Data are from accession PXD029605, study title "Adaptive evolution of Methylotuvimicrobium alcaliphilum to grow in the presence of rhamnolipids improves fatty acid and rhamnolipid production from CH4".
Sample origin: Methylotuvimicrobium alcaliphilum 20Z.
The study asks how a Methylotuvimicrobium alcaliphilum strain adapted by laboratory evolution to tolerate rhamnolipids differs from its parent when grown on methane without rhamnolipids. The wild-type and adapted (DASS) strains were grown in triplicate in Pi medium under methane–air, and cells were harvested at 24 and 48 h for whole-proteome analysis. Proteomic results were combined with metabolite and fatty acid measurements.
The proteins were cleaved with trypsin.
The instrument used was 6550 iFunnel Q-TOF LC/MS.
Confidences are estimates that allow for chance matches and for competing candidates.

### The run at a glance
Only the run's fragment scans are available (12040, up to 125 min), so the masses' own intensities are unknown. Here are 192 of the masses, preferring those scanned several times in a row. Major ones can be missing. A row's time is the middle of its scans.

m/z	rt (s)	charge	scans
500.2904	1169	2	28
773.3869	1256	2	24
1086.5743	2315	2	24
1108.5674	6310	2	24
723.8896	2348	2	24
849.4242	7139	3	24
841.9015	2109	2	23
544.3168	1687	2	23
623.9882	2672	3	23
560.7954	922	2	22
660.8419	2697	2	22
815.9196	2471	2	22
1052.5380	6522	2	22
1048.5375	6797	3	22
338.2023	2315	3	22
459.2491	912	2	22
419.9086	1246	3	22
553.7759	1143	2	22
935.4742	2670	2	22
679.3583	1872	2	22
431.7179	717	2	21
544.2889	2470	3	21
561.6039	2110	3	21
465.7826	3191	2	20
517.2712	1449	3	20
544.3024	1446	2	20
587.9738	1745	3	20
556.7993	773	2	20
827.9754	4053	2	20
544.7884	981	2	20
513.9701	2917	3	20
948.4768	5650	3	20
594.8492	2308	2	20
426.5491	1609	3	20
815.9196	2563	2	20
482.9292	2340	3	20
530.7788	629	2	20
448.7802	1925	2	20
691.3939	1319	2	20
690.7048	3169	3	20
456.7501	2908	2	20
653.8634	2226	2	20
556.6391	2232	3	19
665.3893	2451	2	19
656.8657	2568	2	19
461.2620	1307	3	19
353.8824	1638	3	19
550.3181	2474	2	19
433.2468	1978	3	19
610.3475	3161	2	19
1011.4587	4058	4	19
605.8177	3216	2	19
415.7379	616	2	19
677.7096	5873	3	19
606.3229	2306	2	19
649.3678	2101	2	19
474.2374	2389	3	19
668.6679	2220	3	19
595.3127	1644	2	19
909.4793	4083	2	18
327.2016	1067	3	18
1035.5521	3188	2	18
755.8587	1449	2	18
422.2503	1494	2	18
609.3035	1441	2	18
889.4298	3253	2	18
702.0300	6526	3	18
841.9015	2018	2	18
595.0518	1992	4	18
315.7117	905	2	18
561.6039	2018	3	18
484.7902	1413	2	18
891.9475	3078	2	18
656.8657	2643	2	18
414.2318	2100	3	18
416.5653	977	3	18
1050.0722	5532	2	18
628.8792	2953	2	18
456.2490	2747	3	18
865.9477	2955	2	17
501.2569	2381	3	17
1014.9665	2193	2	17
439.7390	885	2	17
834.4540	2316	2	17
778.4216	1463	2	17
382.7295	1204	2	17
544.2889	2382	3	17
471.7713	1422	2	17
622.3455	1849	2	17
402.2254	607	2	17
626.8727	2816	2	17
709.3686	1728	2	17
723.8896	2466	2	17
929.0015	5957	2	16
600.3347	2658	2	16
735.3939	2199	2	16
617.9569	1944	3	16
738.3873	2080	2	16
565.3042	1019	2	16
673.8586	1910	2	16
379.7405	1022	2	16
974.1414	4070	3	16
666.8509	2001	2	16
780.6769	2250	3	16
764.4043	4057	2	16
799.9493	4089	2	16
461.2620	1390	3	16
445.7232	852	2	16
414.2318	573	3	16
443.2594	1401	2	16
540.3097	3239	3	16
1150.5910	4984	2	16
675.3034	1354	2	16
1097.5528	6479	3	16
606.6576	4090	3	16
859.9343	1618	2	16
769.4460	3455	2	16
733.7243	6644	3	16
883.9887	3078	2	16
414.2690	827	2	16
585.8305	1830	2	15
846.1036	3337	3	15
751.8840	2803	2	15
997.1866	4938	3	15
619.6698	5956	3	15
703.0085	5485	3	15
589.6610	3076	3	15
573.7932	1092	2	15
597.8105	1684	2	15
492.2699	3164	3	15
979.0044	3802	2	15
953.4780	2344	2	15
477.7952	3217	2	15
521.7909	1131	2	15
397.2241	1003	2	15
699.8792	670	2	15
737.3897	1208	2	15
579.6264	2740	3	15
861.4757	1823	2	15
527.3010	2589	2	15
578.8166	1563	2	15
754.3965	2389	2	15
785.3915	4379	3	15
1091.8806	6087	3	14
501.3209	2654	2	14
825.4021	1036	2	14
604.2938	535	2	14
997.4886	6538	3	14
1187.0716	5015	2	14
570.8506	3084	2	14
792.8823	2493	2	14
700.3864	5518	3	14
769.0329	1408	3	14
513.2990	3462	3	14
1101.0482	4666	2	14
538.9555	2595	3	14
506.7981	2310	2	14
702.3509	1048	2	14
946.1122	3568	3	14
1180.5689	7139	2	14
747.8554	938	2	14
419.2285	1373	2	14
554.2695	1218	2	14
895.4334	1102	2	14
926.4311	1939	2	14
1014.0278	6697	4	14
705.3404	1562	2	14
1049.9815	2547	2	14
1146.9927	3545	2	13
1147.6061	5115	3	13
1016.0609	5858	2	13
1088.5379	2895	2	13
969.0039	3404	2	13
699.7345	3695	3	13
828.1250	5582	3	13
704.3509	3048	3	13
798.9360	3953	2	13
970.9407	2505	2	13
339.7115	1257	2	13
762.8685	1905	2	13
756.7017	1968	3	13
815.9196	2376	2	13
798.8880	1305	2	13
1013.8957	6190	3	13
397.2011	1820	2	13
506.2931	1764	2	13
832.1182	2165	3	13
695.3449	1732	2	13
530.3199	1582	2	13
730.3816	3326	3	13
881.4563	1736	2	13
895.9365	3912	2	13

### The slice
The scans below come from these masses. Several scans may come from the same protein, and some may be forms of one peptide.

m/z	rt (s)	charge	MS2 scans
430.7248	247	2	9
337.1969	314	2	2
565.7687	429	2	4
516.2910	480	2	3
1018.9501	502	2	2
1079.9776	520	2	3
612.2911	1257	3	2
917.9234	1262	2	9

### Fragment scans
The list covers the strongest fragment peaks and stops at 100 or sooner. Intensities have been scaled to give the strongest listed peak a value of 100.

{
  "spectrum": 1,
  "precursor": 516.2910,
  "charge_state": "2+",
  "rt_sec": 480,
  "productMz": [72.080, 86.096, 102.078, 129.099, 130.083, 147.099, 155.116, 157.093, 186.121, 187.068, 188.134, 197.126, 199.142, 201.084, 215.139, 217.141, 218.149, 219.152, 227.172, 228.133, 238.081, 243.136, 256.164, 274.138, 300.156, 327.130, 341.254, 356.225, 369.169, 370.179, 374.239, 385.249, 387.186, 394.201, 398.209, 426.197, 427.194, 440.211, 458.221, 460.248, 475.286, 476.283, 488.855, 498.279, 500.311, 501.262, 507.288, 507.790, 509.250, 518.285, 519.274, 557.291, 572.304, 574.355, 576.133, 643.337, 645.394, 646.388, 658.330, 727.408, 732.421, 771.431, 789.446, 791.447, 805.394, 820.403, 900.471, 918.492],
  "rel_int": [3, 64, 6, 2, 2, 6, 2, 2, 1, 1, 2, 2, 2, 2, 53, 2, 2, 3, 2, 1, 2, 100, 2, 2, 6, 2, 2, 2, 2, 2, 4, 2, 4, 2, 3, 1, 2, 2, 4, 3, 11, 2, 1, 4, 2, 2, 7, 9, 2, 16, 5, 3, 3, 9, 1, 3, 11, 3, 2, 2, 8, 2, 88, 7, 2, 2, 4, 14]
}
Identified fragments: 72.08 is imm(V); 86.10 is imm(L/I); 215.14 is a2; 218.15 is y2; 228.13 is GVA internal; 243.14 is b2; 300.16 is b3; 374.24 is y4; 387.19 is b4; 440.21 is b5-H2O; 458.22 is b5; 475.29 is y5; 507.29 is p-H2O^2; 557.29 is b6; 574.36 is y6; 645.39 is y7; 658.33 is b7; 732.42 is y8; 771.43 is y9-H2O; 789.45 is y9; 900.47 is y10-H2O; 918.49 is y10
Peptide: LEGSAVTGVAK
Match confidence: confident, 99%
Source protein: Transmembrane protein (MEALZ_3950, G4T0K2)

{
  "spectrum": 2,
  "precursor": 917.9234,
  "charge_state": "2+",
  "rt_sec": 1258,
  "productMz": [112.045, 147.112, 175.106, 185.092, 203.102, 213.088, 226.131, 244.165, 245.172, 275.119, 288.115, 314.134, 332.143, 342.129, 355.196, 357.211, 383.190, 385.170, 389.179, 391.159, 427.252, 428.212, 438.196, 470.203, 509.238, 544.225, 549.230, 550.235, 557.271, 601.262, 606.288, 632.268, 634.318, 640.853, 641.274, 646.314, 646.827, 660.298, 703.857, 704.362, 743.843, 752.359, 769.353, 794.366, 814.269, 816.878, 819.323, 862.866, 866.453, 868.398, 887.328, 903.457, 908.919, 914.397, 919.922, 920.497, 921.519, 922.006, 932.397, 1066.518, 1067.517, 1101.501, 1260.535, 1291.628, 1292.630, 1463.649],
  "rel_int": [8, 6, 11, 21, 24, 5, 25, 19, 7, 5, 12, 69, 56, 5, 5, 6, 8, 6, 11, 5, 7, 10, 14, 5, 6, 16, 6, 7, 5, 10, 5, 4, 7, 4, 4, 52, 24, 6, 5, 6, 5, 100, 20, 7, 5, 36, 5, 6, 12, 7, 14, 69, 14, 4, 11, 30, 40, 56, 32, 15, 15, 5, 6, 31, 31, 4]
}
Identified fragments: 147.11 is y1; 175.11 is a2; 185.09 is b2-H2O; 203.10 is b2; 213.09 is PD internal; 244.17 is y2; 314.13 is b3-H2O; 332.14 is b3; 342.13 is EPD internal; 355.20 is y3-H2O; 389.18 is PQY internal; 391.16 is NFE internal; 438.20 is PDPQ internal; 544.23 is b5; 557.27 is PQYPA internal; 601.26 is PDPQY internal; 634.32 is y5; 641.27 is b6; 646.31 is y11^2; 660.30 is PATNFE internal; 743.84 is y13-NH3^2; 752.36 is y13^2; 816.88 is y14^2; 903.46 is y8; 908.92 is p-H2O^2; 932.40 is b8; 1066.52 is y9; 1067.52 is y9 isotope; 1291.63 is y11; 1292.63 is y11 isotope
Peptide: TTEPDPQYPATNFEPK
Match confidence: confident, 99%
Source protein: Transmembrane protein (MEALZ_3950, G4T0K2)

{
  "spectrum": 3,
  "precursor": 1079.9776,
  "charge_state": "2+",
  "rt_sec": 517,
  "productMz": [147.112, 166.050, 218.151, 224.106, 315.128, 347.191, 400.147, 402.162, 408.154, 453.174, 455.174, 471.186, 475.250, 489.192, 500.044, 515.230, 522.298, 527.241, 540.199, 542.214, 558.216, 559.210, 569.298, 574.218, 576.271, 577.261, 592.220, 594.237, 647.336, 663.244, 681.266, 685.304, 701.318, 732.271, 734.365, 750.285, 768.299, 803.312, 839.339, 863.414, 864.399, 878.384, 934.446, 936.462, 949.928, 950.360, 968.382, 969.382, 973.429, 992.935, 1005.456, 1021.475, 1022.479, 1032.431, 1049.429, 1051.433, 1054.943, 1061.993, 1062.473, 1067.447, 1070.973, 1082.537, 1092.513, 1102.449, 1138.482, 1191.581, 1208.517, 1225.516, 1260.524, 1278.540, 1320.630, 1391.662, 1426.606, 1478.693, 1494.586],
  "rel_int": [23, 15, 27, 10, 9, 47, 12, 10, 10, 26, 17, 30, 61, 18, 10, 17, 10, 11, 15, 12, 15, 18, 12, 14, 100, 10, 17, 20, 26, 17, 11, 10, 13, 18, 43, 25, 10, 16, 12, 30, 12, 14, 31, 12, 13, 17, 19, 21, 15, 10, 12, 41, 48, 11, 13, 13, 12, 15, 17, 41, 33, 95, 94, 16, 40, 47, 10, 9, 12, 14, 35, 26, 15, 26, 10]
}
Identified fragments: 147.11 is y1; 218.15 is y2; 347.19 is y3; 475.25 is y4; 489.19 is b6-H2O; 594.24 is b7; 647.34 is y6; 681.27 is b8; 734.37 is y7; 750.29 is b9-H2O; 768.30 is b9; 839.34 is b10; 863.41 is y8; 934.45 is y9; 950.36 is b11-H2O; 968.38 is b11; 969.38 is b11 isotope; 1021.48 is y10; 1022.48 is y10 isotope; 1049.43 is b12-H2O; 1067.45 is b12; 1070.97 is p-H2O^2; 1092.51 is y11; 1138.48 is b13; 1191.58 is y12; 1225.52 is b14; 1278.54 is b15-H2O; 1320.63 is y13; 1391.66 is y14; 1478.69 is y15
Peptide: SSSSSASSSAEVASAESATQEAK
Match confidence: confident, 99%
Source protein: Transmembrane protein (MEALZ_3950, G4T0K2)

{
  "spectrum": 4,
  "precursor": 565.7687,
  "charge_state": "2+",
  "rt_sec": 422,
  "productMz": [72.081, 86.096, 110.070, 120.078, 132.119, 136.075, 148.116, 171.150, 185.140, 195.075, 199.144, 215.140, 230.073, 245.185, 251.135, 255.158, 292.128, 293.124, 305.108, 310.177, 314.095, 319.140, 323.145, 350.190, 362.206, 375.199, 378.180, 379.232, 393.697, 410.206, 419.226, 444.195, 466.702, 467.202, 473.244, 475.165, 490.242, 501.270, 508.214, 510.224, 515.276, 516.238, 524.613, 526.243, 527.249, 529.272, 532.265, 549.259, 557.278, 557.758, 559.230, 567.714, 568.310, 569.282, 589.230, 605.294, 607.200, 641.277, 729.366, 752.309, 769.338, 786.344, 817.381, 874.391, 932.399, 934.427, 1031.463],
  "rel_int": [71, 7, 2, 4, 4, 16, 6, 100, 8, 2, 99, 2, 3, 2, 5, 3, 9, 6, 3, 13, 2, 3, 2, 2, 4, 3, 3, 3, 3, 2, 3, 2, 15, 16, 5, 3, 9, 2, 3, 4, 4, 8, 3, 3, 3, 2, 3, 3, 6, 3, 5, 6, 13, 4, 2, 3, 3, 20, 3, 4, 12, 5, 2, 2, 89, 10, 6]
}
Identified fragments: 72.08 is imm(V); 136.08 is imm(Y); 171.15 is a2; 199.14 is b2; 292.13 is YQ internal; 310.18 is y2; 362.21 is b3; 466.70 is y7^2; 467.20 is y7^2 isotope; 473.24 is b4-NH3; 516.24 is y8^2; 526.24 is y4; 605.29 is b5; 641.28 is y5; 752.31 is y6-NH3; 769.34 is y6; 932.40 is y7; 1031.46 is y8
Peptide: VVYQDSEYK
Match confidence: confident, 99%
Source protein: Transmembrane protein (MEALZ_3950, G4T0K2)

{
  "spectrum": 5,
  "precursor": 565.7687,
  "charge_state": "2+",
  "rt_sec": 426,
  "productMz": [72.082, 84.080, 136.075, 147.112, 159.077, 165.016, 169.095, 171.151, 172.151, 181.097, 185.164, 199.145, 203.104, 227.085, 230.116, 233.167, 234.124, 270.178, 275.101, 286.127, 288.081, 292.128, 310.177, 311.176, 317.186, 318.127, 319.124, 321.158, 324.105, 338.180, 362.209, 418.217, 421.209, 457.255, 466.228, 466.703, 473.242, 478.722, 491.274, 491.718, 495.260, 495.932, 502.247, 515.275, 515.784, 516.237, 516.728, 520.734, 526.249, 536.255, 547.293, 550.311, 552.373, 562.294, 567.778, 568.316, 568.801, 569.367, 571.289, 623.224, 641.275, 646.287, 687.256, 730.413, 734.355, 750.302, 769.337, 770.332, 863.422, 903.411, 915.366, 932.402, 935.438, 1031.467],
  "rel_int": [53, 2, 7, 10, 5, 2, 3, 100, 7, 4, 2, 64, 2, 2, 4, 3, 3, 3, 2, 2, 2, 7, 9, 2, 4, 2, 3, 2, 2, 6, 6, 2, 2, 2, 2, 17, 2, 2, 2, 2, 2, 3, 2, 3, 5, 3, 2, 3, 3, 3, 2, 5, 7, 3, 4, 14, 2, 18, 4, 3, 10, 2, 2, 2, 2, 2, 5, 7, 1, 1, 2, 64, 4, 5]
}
Same precursor as scan 4 and at about the same time. Shared peaks include scan 4's y2, y4, y5, y6, y7, y7^2, y8 and y8^2.
Identified fragments: 72.08 is imm(V); 84.08 is imm(K-NH3); 136.08 is imm(Y); 147.11 is y1; 171.15 is a2; 199.15 is b2; 292.13 is YQ internal; 310.18 is y2; 362.21 is b3; 421.21 is y3-H2O; 466.70 is y7^2; 473.24 is b4-NH3; 516.24 is y8^2; 526.25 is y4; 641.28 is y5; 769.34 is y6; 915.37 is y7-NH3; 932.40 is y7; 1031.47 is y8
Peptide: VVYQDSEYK
Match confidence: confident, 99%
Source protein: Transmembrane protein (MEALZ_3950, G4T0K2)

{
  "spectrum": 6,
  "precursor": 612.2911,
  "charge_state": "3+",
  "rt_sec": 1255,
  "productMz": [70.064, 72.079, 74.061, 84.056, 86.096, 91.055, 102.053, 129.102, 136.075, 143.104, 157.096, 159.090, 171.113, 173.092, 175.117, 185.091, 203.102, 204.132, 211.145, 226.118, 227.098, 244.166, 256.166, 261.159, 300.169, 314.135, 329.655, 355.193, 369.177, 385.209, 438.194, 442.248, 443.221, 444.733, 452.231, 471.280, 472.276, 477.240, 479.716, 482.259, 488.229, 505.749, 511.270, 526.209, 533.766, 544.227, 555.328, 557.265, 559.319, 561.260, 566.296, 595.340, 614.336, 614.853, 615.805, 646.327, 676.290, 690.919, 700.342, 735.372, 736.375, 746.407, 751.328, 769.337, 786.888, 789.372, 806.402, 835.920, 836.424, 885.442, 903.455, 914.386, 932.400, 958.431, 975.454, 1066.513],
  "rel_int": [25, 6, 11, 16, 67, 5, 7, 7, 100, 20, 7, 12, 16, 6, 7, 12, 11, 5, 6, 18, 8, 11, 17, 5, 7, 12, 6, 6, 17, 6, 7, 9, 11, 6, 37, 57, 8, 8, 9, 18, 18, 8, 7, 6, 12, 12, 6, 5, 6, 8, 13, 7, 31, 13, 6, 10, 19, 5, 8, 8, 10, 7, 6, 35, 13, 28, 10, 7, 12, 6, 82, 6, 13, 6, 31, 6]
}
Same neutral mass as scan 2, in a different charge state and at about the same time. Recurring here: that scan's b2, b5, b8, y2, y8, y9 and y11^2.
Identified fragments: 70.06 is imm(P); 74.06 is y1^2; 129.10 is y1-H2O; 136.08 is imm(Y); 173.09 is AT internal; 185.09 is b2-H2O; 203.10 is b2; 226.12 is PQ internal; 244.17 is y2; 314.14 is b3-H2O; 355.19 is y3-H2O; 443.22 is y8-H2O^2; 452.23 is y8^2; 526.21 is b5-H2O; 533.77 is y9^2; 544.23 is b5; 646.33 is y11^2; 735.37 is y6; 751.33 is b7-H2O; 769.34 is b7; 789.37 is y7-NH3; 806.40 is y7; 885.44 is y8-H2O; 903.46 is y8; 914.39 is b8-H2O; 932.40 is b8; 1066.51 is y9
Peptide: TTEPDPQYPATNFEPK
Match confidence: probable, 90%
Source protein: Transmembrane protein (MEALZ_3950, G4T0K2)

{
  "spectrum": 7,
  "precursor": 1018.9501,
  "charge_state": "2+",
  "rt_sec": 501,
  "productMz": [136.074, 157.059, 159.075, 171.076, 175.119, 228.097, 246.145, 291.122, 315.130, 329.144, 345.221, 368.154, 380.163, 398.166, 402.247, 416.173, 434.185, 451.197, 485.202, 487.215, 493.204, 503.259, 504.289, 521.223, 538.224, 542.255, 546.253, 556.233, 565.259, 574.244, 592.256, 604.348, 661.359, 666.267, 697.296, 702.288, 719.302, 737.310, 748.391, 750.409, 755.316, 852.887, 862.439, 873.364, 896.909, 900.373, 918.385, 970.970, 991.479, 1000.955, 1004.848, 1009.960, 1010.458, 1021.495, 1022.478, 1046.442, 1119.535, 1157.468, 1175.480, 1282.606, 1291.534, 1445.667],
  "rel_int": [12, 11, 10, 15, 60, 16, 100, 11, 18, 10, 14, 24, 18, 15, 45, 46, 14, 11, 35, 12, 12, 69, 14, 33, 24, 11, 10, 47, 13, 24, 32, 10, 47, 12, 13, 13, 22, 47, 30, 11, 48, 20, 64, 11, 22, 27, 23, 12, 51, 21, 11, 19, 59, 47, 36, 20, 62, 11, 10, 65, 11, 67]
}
Identified fragments: 136.07 is imm(Y); 157.06 is b2-H2O; 159.08 is SA internal; 175.12 is y1; 228.10 is b3-H2O; 315.13 is b4-H2O; 345.22 is y3; 402.25 is y4; 416.17 is b5-H2O; 434.19 is b5; 485.20 is SAYY internal; 521.22 is b6; 574.24 is b7-H2O; 592.26 is b7; 604.35 is y6; 661.36 is y7; 737.31 is b8-H2O; 748.39 is y8; 755.32 is b8; 852.89 is y16^2; 862.44 is y9; 900.37 is b9-H2O; 918.39 is b9; 991.48 is y10; 1009.96 is p-H2O^2; 1010.46 is p-NH3^2; 1046.44 is b10; 1119.54 is y11; 1157.47 is b11-H2O; 1175.48 is b11; 1282.61 is y12; 1445.67 is y13
Peptide: SSASTSAYYQENSGTTGVAR
Match confidence: probable, 90%
Source protein: Transmembrane protein (MEALZ_3950, G4T0K2)

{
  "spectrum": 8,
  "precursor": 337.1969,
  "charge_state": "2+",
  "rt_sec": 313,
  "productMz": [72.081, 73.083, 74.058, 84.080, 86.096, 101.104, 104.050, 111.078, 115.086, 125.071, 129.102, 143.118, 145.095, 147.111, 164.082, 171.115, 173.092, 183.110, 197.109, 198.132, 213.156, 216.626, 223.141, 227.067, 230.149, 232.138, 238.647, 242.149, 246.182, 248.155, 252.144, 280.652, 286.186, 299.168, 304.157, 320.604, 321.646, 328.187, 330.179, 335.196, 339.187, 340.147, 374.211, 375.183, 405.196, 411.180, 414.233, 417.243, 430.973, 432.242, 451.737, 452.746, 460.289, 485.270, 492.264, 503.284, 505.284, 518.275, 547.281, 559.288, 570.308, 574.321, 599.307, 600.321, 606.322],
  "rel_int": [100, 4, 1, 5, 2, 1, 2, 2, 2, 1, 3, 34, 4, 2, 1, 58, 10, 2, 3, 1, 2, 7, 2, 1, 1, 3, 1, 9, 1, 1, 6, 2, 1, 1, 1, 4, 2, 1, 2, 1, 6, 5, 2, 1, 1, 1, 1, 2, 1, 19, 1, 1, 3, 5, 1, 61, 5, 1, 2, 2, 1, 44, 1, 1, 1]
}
Identified fragments: 72.08 is imm(V); 84.08 is imm(K-NH3); 129.10 is y1-H2O; 143.12 is a2; 147.11 is y1; 171.12 is b2; 216.63 is y4^2; 230.15 is y2-H2O; 242.15 is b3; 252.14 is y5^2; 328.19 is p-H2O^2; 335.20 is y3; 414.23 is y4-H2O; 432.24 is y4; 485.27 is y5-H2O; 503.28 is y5; 574.32 is y6
Peptide: VAAPSTK
Match confidence: confident, 98%
Source protein: Transmembrane protein (MEALZ_3950, G4T0K2)

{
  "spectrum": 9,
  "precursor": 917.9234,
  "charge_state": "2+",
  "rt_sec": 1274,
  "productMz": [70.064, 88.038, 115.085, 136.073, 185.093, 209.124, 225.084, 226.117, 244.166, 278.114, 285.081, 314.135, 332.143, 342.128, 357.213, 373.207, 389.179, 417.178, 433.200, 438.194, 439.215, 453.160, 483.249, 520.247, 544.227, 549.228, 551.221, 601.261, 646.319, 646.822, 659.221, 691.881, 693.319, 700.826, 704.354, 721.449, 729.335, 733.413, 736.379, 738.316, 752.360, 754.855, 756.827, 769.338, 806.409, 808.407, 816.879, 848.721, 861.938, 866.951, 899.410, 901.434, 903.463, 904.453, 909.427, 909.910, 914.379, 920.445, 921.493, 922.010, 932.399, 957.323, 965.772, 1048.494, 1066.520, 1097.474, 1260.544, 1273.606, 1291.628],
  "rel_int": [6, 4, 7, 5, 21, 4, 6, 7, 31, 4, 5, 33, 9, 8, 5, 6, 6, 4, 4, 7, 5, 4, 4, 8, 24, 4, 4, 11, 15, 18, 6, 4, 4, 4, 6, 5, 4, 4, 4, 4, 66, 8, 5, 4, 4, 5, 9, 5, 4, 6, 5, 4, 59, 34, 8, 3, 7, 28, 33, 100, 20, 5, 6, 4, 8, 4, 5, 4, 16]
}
Same precursor as scan 2 and at about the same time. The peaks in common include scan 2's b8, y2, y8, y9, y11, y11^2, y13^2 and y14^2.
Identified fragments: 70.06 is imm(P); 88.04 is imm(D); 136.07 is imm(Y); 185.09 is b2-H2O; 226.12 is PQ internal; 244.17 is y2; 314.14 is b3-H2O; 332.14 is b3; 342.13 is EPD internal; 373.21 is y3; 389.18 is PQY internal; 544.23 is b5; 601.26 is PDPQY internal; 646.32 is y11^2; 646.82 is y11^2 isotope; 752.36 is y13^2; 769.34 is b7; 806.41 is y7; 816.88 is y14^2; 903.46 is y8; 909.43 is p-NH3^2; 914.38 is b8-H2O; 932.40 is b8; 1066.52 is y9; 1273.61 is y11-H2O; 1291.63 is y11
Peptide: TTEPDPQYPATNFEPK
Match confidence: confident, 99%
Source protein: Transmembrane protein (MEALZ_3950, G4T0K2)

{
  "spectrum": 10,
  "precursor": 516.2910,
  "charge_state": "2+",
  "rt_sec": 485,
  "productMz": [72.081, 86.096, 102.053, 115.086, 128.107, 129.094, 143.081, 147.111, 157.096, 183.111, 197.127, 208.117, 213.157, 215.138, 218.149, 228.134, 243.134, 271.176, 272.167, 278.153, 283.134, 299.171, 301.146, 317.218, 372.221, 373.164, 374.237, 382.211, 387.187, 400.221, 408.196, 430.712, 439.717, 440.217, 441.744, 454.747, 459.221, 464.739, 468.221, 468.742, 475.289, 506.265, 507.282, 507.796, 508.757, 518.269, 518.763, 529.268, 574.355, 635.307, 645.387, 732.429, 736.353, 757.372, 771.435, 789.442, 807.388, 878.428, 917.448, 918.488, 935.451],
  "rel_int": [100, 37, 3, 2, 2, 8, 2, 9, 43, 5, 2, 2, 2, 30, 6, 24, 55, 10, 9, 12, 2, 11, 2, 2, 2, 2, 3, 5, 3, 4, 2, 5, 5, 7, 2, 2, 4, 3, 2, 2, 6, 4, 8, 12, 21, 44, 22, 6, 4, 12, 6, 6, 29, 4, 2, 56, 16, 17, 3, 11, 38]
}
The same precursor as scan 1 and at about the same time. Shared peaks include that scan's y2, y4, y5, y6, y7, y8, y9 and y10.
Identified fragments: 72.08 is imm(V); 86.10 is imm(L/I); 147.11 is y1; 157.10 is GV internal; 215.14 is a2; 218.15 is y2; 228.13 is GVA internal; 243.13 is b2; 317.22 is y3; 374.24 is y4; 387.19 is b4; 440.22 is b5-H2O; 475.29 is y5; 507.28 is p-H2O^2; 574.36 is y6; 645.39 is y7; 732.43 is y8; 771.44 is y9-H2O; 789.44 is y9; 918.49 is y10
Peptide: LEGSAVTGVAK
Match confidence: confident, 99%
Source protein: Transmembrane protein (MEALZ_3950, G4T0K2)

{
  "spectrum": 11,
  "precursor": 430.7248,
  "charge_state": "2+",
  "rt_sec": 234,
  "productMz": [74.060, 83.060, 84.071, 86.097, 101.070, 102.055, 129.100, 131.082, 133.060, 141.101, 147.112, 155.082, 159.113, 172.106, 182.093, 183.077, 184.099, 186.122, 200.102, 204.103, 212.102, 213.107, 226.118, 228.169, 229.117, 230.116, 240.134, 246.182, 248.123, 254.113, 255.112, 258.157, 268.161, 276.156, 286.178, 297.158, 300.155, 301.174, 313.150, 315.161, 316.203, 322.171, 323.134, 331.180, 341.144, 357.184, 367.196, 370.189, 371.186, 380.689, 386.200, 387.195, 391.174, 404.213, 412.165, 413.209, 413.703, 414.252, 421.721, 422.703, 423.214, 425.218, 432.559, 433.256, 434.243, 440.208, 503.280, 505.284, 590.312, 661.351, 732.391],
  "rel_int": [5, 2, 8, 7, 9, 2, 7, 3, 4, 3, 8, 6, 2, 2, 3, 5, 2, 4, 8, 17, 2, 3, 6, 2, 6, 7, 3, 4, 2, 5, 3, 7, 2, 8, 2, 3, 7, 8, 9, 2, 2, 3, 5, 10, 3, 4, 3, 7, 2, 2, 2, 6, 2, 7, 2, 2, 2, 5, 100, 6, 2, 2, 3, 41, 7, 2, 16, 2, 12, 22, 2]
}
Identified fragments: 101.07 is a1; 102.06 is imm(E); 129.10 is y1-H2O; 147.11 is y1; 172.11 is a2; 182.09 is b2-H2O; 183.08 is b2-NH3; 200.10 is b2; 254.11 is b3-NH3; 276.16 is y2; 322.17 is y6-H2O^2; 331.18 is y6^2; 341.14 is b4-NH3; 386.20 is y3-H2O; 404.21 is y3; 421.72 is p-H2O^2; 440.21 is b5-NH3; 503.28 is y4; 590.31 is y5; 661.35 is y6; 732.39 is y7
Peptide: QAASVQEK
Match confidence: confident, 99%
Source protein: Transmembrane protein (MEALZ_3950, G4T0K2)

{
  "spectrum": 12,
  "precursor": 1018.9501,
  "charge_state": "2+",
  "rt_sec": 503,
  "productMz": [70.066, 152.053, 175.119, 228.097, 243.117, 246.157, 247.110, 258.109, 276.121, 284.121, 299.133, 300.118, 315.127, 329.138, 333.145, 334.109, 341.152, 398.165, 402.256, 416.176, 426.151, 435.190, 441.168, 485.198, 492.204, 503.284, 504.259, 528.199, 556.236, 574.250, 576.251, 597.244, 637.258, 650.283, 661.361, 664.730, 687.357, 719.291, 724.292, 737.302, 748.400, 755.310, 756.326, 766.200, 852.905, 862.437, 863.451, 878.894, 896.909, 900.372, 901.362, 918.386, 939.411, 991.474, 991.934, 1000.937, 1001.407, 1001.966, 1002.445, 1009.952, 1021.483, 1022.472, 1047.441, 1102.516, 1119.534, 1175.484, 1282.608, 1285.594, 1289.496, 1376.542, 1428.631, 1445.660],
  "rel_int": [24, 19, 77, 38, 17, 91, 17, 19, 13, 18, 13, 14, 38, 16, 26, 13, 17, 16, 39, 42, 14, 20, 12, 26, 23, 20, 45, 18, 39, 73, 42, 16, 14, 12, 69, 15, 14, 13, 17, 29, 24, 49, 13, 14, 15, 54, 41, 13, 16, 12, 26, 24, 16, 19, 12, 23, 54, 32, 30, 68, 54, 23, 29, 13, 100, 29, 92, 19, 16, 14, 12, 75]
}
The same precursor as scan 7 and at about the same time. The peaks in common include scan 7's y7, y8, y9, y10, y11, y12, y13 and y16^2.
Identified fragments: 175.12 is y1; 228.10 is b3-H2O; 246.16 is y2; 258.11 is QE internal; 276.12 is STS internal; 315.13 is b4-H2O; 333.15 is b4; 416.18 is b5-H2O; 503.28 is y5; 574.25 is b7-H2O; 661.36 is y7; 737.30 is b8-H2O; 748.40 is y8; 755.31 is b8; 852.91 is y16^2; 862.44 is y9; 900.37 is b9-H2O; 918.39 is b9; 991.47 is y10; 1009.95 is p-H2O^2; 1102.52 is y11-NH3; 1119.53 is y11; 1175.48 is b11; 1282.61 is y12; 1376.54 is b13; 1428.63 is y13-NH3; 1445.66 is y13
Peptide: SSASTSAYYQENSGTTGVAR
Match confidence: probable, 90%
Source protein: Transmembrane protein (MEALZ_3950, G4T0K2)

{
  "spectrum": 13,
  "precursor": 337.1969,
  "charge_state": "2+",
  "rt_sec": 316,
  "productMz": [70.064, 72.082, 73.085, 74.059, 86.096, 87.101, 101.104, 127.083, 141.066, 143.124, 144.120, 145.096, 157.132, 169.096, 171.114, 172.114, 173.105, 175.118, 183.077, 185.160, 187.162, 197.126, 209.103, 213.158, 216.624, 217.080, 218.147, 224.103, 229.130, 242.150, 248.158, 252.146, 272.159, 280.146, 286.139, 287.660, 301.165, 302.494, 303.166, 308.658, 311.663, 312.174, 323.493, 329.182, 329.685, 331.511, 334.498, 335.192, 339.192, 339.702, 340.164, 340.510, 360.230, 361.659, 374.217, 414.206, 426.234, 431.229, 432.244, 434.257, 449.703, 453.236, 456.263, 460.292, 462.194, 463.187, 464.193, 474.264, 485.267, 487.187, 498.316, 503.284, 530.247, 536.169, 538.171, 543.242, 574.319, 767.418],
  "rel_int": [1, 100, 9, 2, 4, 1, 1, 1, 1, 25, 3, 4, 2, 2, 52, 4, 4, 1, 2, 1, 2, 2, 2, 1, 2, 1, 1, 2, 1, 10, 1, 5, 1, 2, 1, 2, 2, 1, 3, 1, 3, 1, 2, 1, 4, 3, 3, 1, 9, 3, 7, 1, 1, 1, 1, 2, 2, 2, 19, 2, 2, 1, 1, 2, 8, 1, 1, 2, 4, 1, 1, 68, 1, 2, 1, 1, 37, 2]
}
Same precursor as scan 8 and at about the same time. The peaks in common include that scan's b2, b3, y3, y4, y4^2, y5, y5^2 and y6.
Identified fragments: 70.06 is imm(P); 72.08 is imm(V); 73.09 is imm(V) isotope; 74.06 is imm(T); 169.10 is AP internal; 171.11 is b2; 216.62 is y4^2; 242.15 is b3; 248.16 is y2; 252.15 is y5^2; 286.14 is PST internal; 287.66 is y6^2; 335.19 is y3; 426.23 is b5; 432.24 is y4; 485.27 is y5-H2O; 503.28 is y5; 574.32 is y6
Peptide: VAAPSTK
Match confidence: probable, 95%
Source protein: Transmembrane protein (MEALZ_3950, G4T0K2)

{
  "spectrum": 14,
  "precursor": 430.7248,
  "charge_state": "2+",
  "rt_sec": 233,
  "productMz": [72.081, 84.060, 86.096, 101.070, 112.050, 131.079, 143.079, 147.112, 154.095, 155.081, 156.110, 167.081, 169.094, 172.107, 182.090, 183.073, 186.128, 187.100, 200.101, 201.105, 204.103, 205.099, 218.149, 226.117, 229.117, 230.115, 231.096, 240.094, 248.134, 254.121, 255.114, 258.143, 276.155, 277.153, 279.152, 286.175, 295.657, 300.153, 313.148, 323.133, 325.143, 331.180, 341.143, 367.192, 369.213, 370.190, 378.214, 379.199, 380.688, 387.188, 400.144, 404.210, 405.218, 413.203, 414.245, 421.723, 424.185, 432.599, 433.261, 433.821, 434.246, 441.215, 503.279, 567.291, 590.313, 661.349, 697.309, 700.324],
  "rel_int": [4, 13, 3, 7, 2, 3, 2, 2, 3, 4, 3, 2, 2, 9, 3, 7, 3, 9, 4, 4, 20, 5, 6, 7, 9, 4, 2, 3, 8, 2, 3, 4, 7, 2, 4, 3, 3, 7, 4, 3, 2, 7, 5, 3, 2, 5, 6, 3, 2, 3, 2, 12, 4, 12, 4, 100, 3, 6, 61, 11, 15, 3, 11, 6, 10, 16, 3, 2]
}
Same precursor as scan 11 and at about the same time. Recurring here: scan 11's b2, y1, y2, y3, y4, y5, y6 and y6^2.
Identified fragments: 72.08 is imm(V); 101.07 is a1; 143.08 is AA internal; 147.11 is y1; 172.11 is a2; 182.09 is b2-H2O; 183.07 is b2-NH3; 200.10 is b2; 230.12 is AAS internal; 258.14 is y2-H2O; 276.16 is y2; 295.66 is y5^2; 331.18 is y6^2; 341.14 is b4-NH3; 387.19 is y3-NH3; 404.21 is y3; 421.72 is p-H2O^2; 503.28 is y4; 567.29 is b6-H2O; 590.31 is y5; 661.35 is y6; 697.31 is b7-NH3
Peptide: QAASVQEK
Match confidence: confident, 99%
Source protein: Transmembrane protein (MEALZ_3950, G4T0K2)

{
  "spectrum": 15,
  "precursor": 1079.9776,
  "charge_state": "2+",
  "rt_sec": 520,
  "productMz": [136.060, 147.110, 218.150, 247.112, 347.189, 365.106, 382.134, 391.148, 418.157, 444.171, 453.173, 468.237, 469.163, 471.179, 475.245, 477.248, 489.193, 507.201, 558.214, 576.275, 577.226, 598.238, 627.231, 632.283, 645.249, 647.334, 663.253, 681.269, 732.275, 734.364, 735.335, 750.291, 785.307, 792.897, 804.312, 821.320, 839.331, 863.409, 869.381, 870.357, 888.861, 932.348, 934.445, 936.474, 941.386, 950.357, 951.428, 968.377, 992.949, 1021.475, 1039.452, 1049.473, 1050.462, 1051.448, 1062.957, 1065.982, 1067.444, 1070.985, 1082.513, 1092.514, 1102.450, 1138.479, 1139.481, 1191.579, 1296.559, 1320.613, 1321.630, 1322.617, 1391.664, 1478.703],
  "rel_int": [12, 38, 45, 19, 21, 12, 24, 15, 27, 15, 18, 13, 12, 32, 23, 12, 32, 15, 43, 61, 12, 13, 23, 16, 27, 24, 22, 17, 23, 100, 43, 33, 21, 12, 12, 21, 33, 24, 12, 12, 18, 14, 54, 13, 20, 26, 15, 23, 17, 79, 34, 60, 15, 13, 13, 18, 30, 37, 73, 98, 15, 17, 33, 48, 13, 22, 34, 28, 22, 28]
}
Same precursor as scan 3 and at about the same time. The peaks in common include that scan's y8, y9, y10, y11, y12, y13, y14 and y15.
Identified fragments: 147.11 is y1; 218.15 is y2; 347.19 is y3; 418.16 is b5-H2O; 475.25 is y4; 489.19 is b6-H2O; 507.20 is b6; 647.33 is y6; 663.25 is b8-H2O; 681.27 is b8; 734.36 is y7; 750.29 is b9-H2O; 821.32 is b10-H2O; 839.33 is b10; 863.41 is y8; 934.45 is y9; 950.36 is b11-H2O; 968.38 is b11; 992.95 is y21^2; 1021.48 is y10; 1039.45 is a12; 1067.44 is b12; 1070.99 is p-H2O^2; 1092.51 is y11; 1138.48 is b13; 1191.58 is y12; 1296.56 is b15; 1320.61 is y13; 1391.66 is y14; 1478.70 is y15
Peptide: SSSSSASSSAEVASAESATQEAK
Match confidence: confident, 99%
Source protein: Transmembrane protein (MEALZ_3950, G4T0K2)

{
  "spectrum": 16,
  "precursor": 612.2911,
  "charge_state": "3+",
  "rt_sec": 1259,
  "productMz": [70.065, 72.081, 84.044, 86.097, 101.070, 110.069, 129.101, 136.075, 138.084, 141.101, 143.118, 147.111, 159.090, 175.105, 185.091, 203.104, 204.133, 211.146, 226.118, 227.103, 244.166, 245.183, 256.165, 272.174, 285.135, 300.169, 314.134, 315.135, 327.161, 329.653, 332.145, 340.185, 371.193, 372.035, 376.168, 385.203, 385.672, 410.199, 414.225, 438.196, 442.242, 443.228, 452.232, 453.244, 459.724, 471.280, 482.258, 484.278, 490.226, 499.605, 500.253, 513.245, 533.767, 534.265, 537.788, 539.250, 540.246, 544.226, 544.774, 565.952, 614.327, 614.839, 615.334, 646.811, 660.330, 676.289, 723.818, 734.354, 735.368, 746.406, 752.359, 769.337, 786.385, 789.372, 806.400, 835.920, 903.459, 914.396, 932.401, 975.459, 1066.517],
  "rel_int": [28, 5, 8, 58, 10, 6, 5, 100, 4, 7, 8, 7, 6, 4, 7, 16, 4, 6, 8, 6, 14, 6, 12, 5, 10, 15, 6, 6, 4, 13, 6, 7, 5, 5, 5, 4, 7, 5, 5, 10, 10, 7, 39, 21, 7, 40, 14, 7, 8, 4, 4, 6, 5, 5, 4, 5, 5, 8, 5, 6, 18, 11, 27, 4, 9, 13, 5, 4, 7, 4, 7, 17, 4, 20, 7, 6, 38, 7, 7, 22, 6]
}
The same precursor as scan 6 and at about the same time. Recurring here: scan 6's b8, y2, y6, y7, y8, y8^2, y9 and y9^2.
Identified fragments: 70.07 is imm(P); 84.04 is imm(E-H2O); 101.07 is imm(Q); 129.10 is y1-H2O; 136.08 is imm(Y); 147.11 is y1; 175.11 is a2; 185.09 is b2-H2O; 203.10 is b2; 244.17 is y2; 314.13 is b3-H2O; 332.15 is b3; 438.20 is PDPQ internal; 443.23 is y8-H2O^2; 452.23 is y8^2; 533.77 is y9^2; 534.27 is y9^2 isotope; 544.23 is b5; 735.37 is y6; 752.36 is y13^2; 769.34 is b7; 789.37 is y7-NH3; 806.40 is y7; 903.46 is y8; 914.40 is b8-H2O; 932.40 is b8; 1066.52 is y9
Peptide: TTEPDPQYPATNFEPK
Match confidence: probable, 90%
Source protein: Transmembrane protein (MEALZ_3950, G4T0K2)

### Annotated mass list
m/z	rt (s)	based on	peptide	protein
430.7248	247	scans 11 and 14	QAASVQEK	Transmembrane protein (G4T0K2)
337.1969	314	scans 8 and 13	VAAPSTK	Transmembrane protein (G4T0K2)
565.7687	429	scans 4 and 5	VVYQDSEYK	Transmembrane protein (G4T0K2)
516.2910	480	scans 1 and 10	LEGSAVTGVAK	Transmembrane protein (G4T0K2)
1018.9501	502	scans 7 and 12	SSASTSAYYQENSGTTGVAR	Transmembrane protein (G4T0K2)
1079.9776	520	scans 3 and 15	SSSSSASSSAEVASAESATQEAK	Transmembrane protein (G4T0K2)
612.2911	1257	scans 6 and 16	TTEPDPQYPATNFEPK	Transmembrane protein (G4T0K2)
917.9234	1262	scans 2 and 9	TTEPDPQYPATNFEPK	Transmembrane protein (G4T0K2)

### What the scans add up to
- Scans 1, 2, 3, 4, 5, 6, 7, 8, 9, 10, 11, 12, 13, 14, 15 and 16: 7 peptides of Transmembrane protein (MEALZ_3950, G4T0K2). These scans cover residues 60-84, 90-119, 148-167, 172-182 and 187-194 of its 223 residues.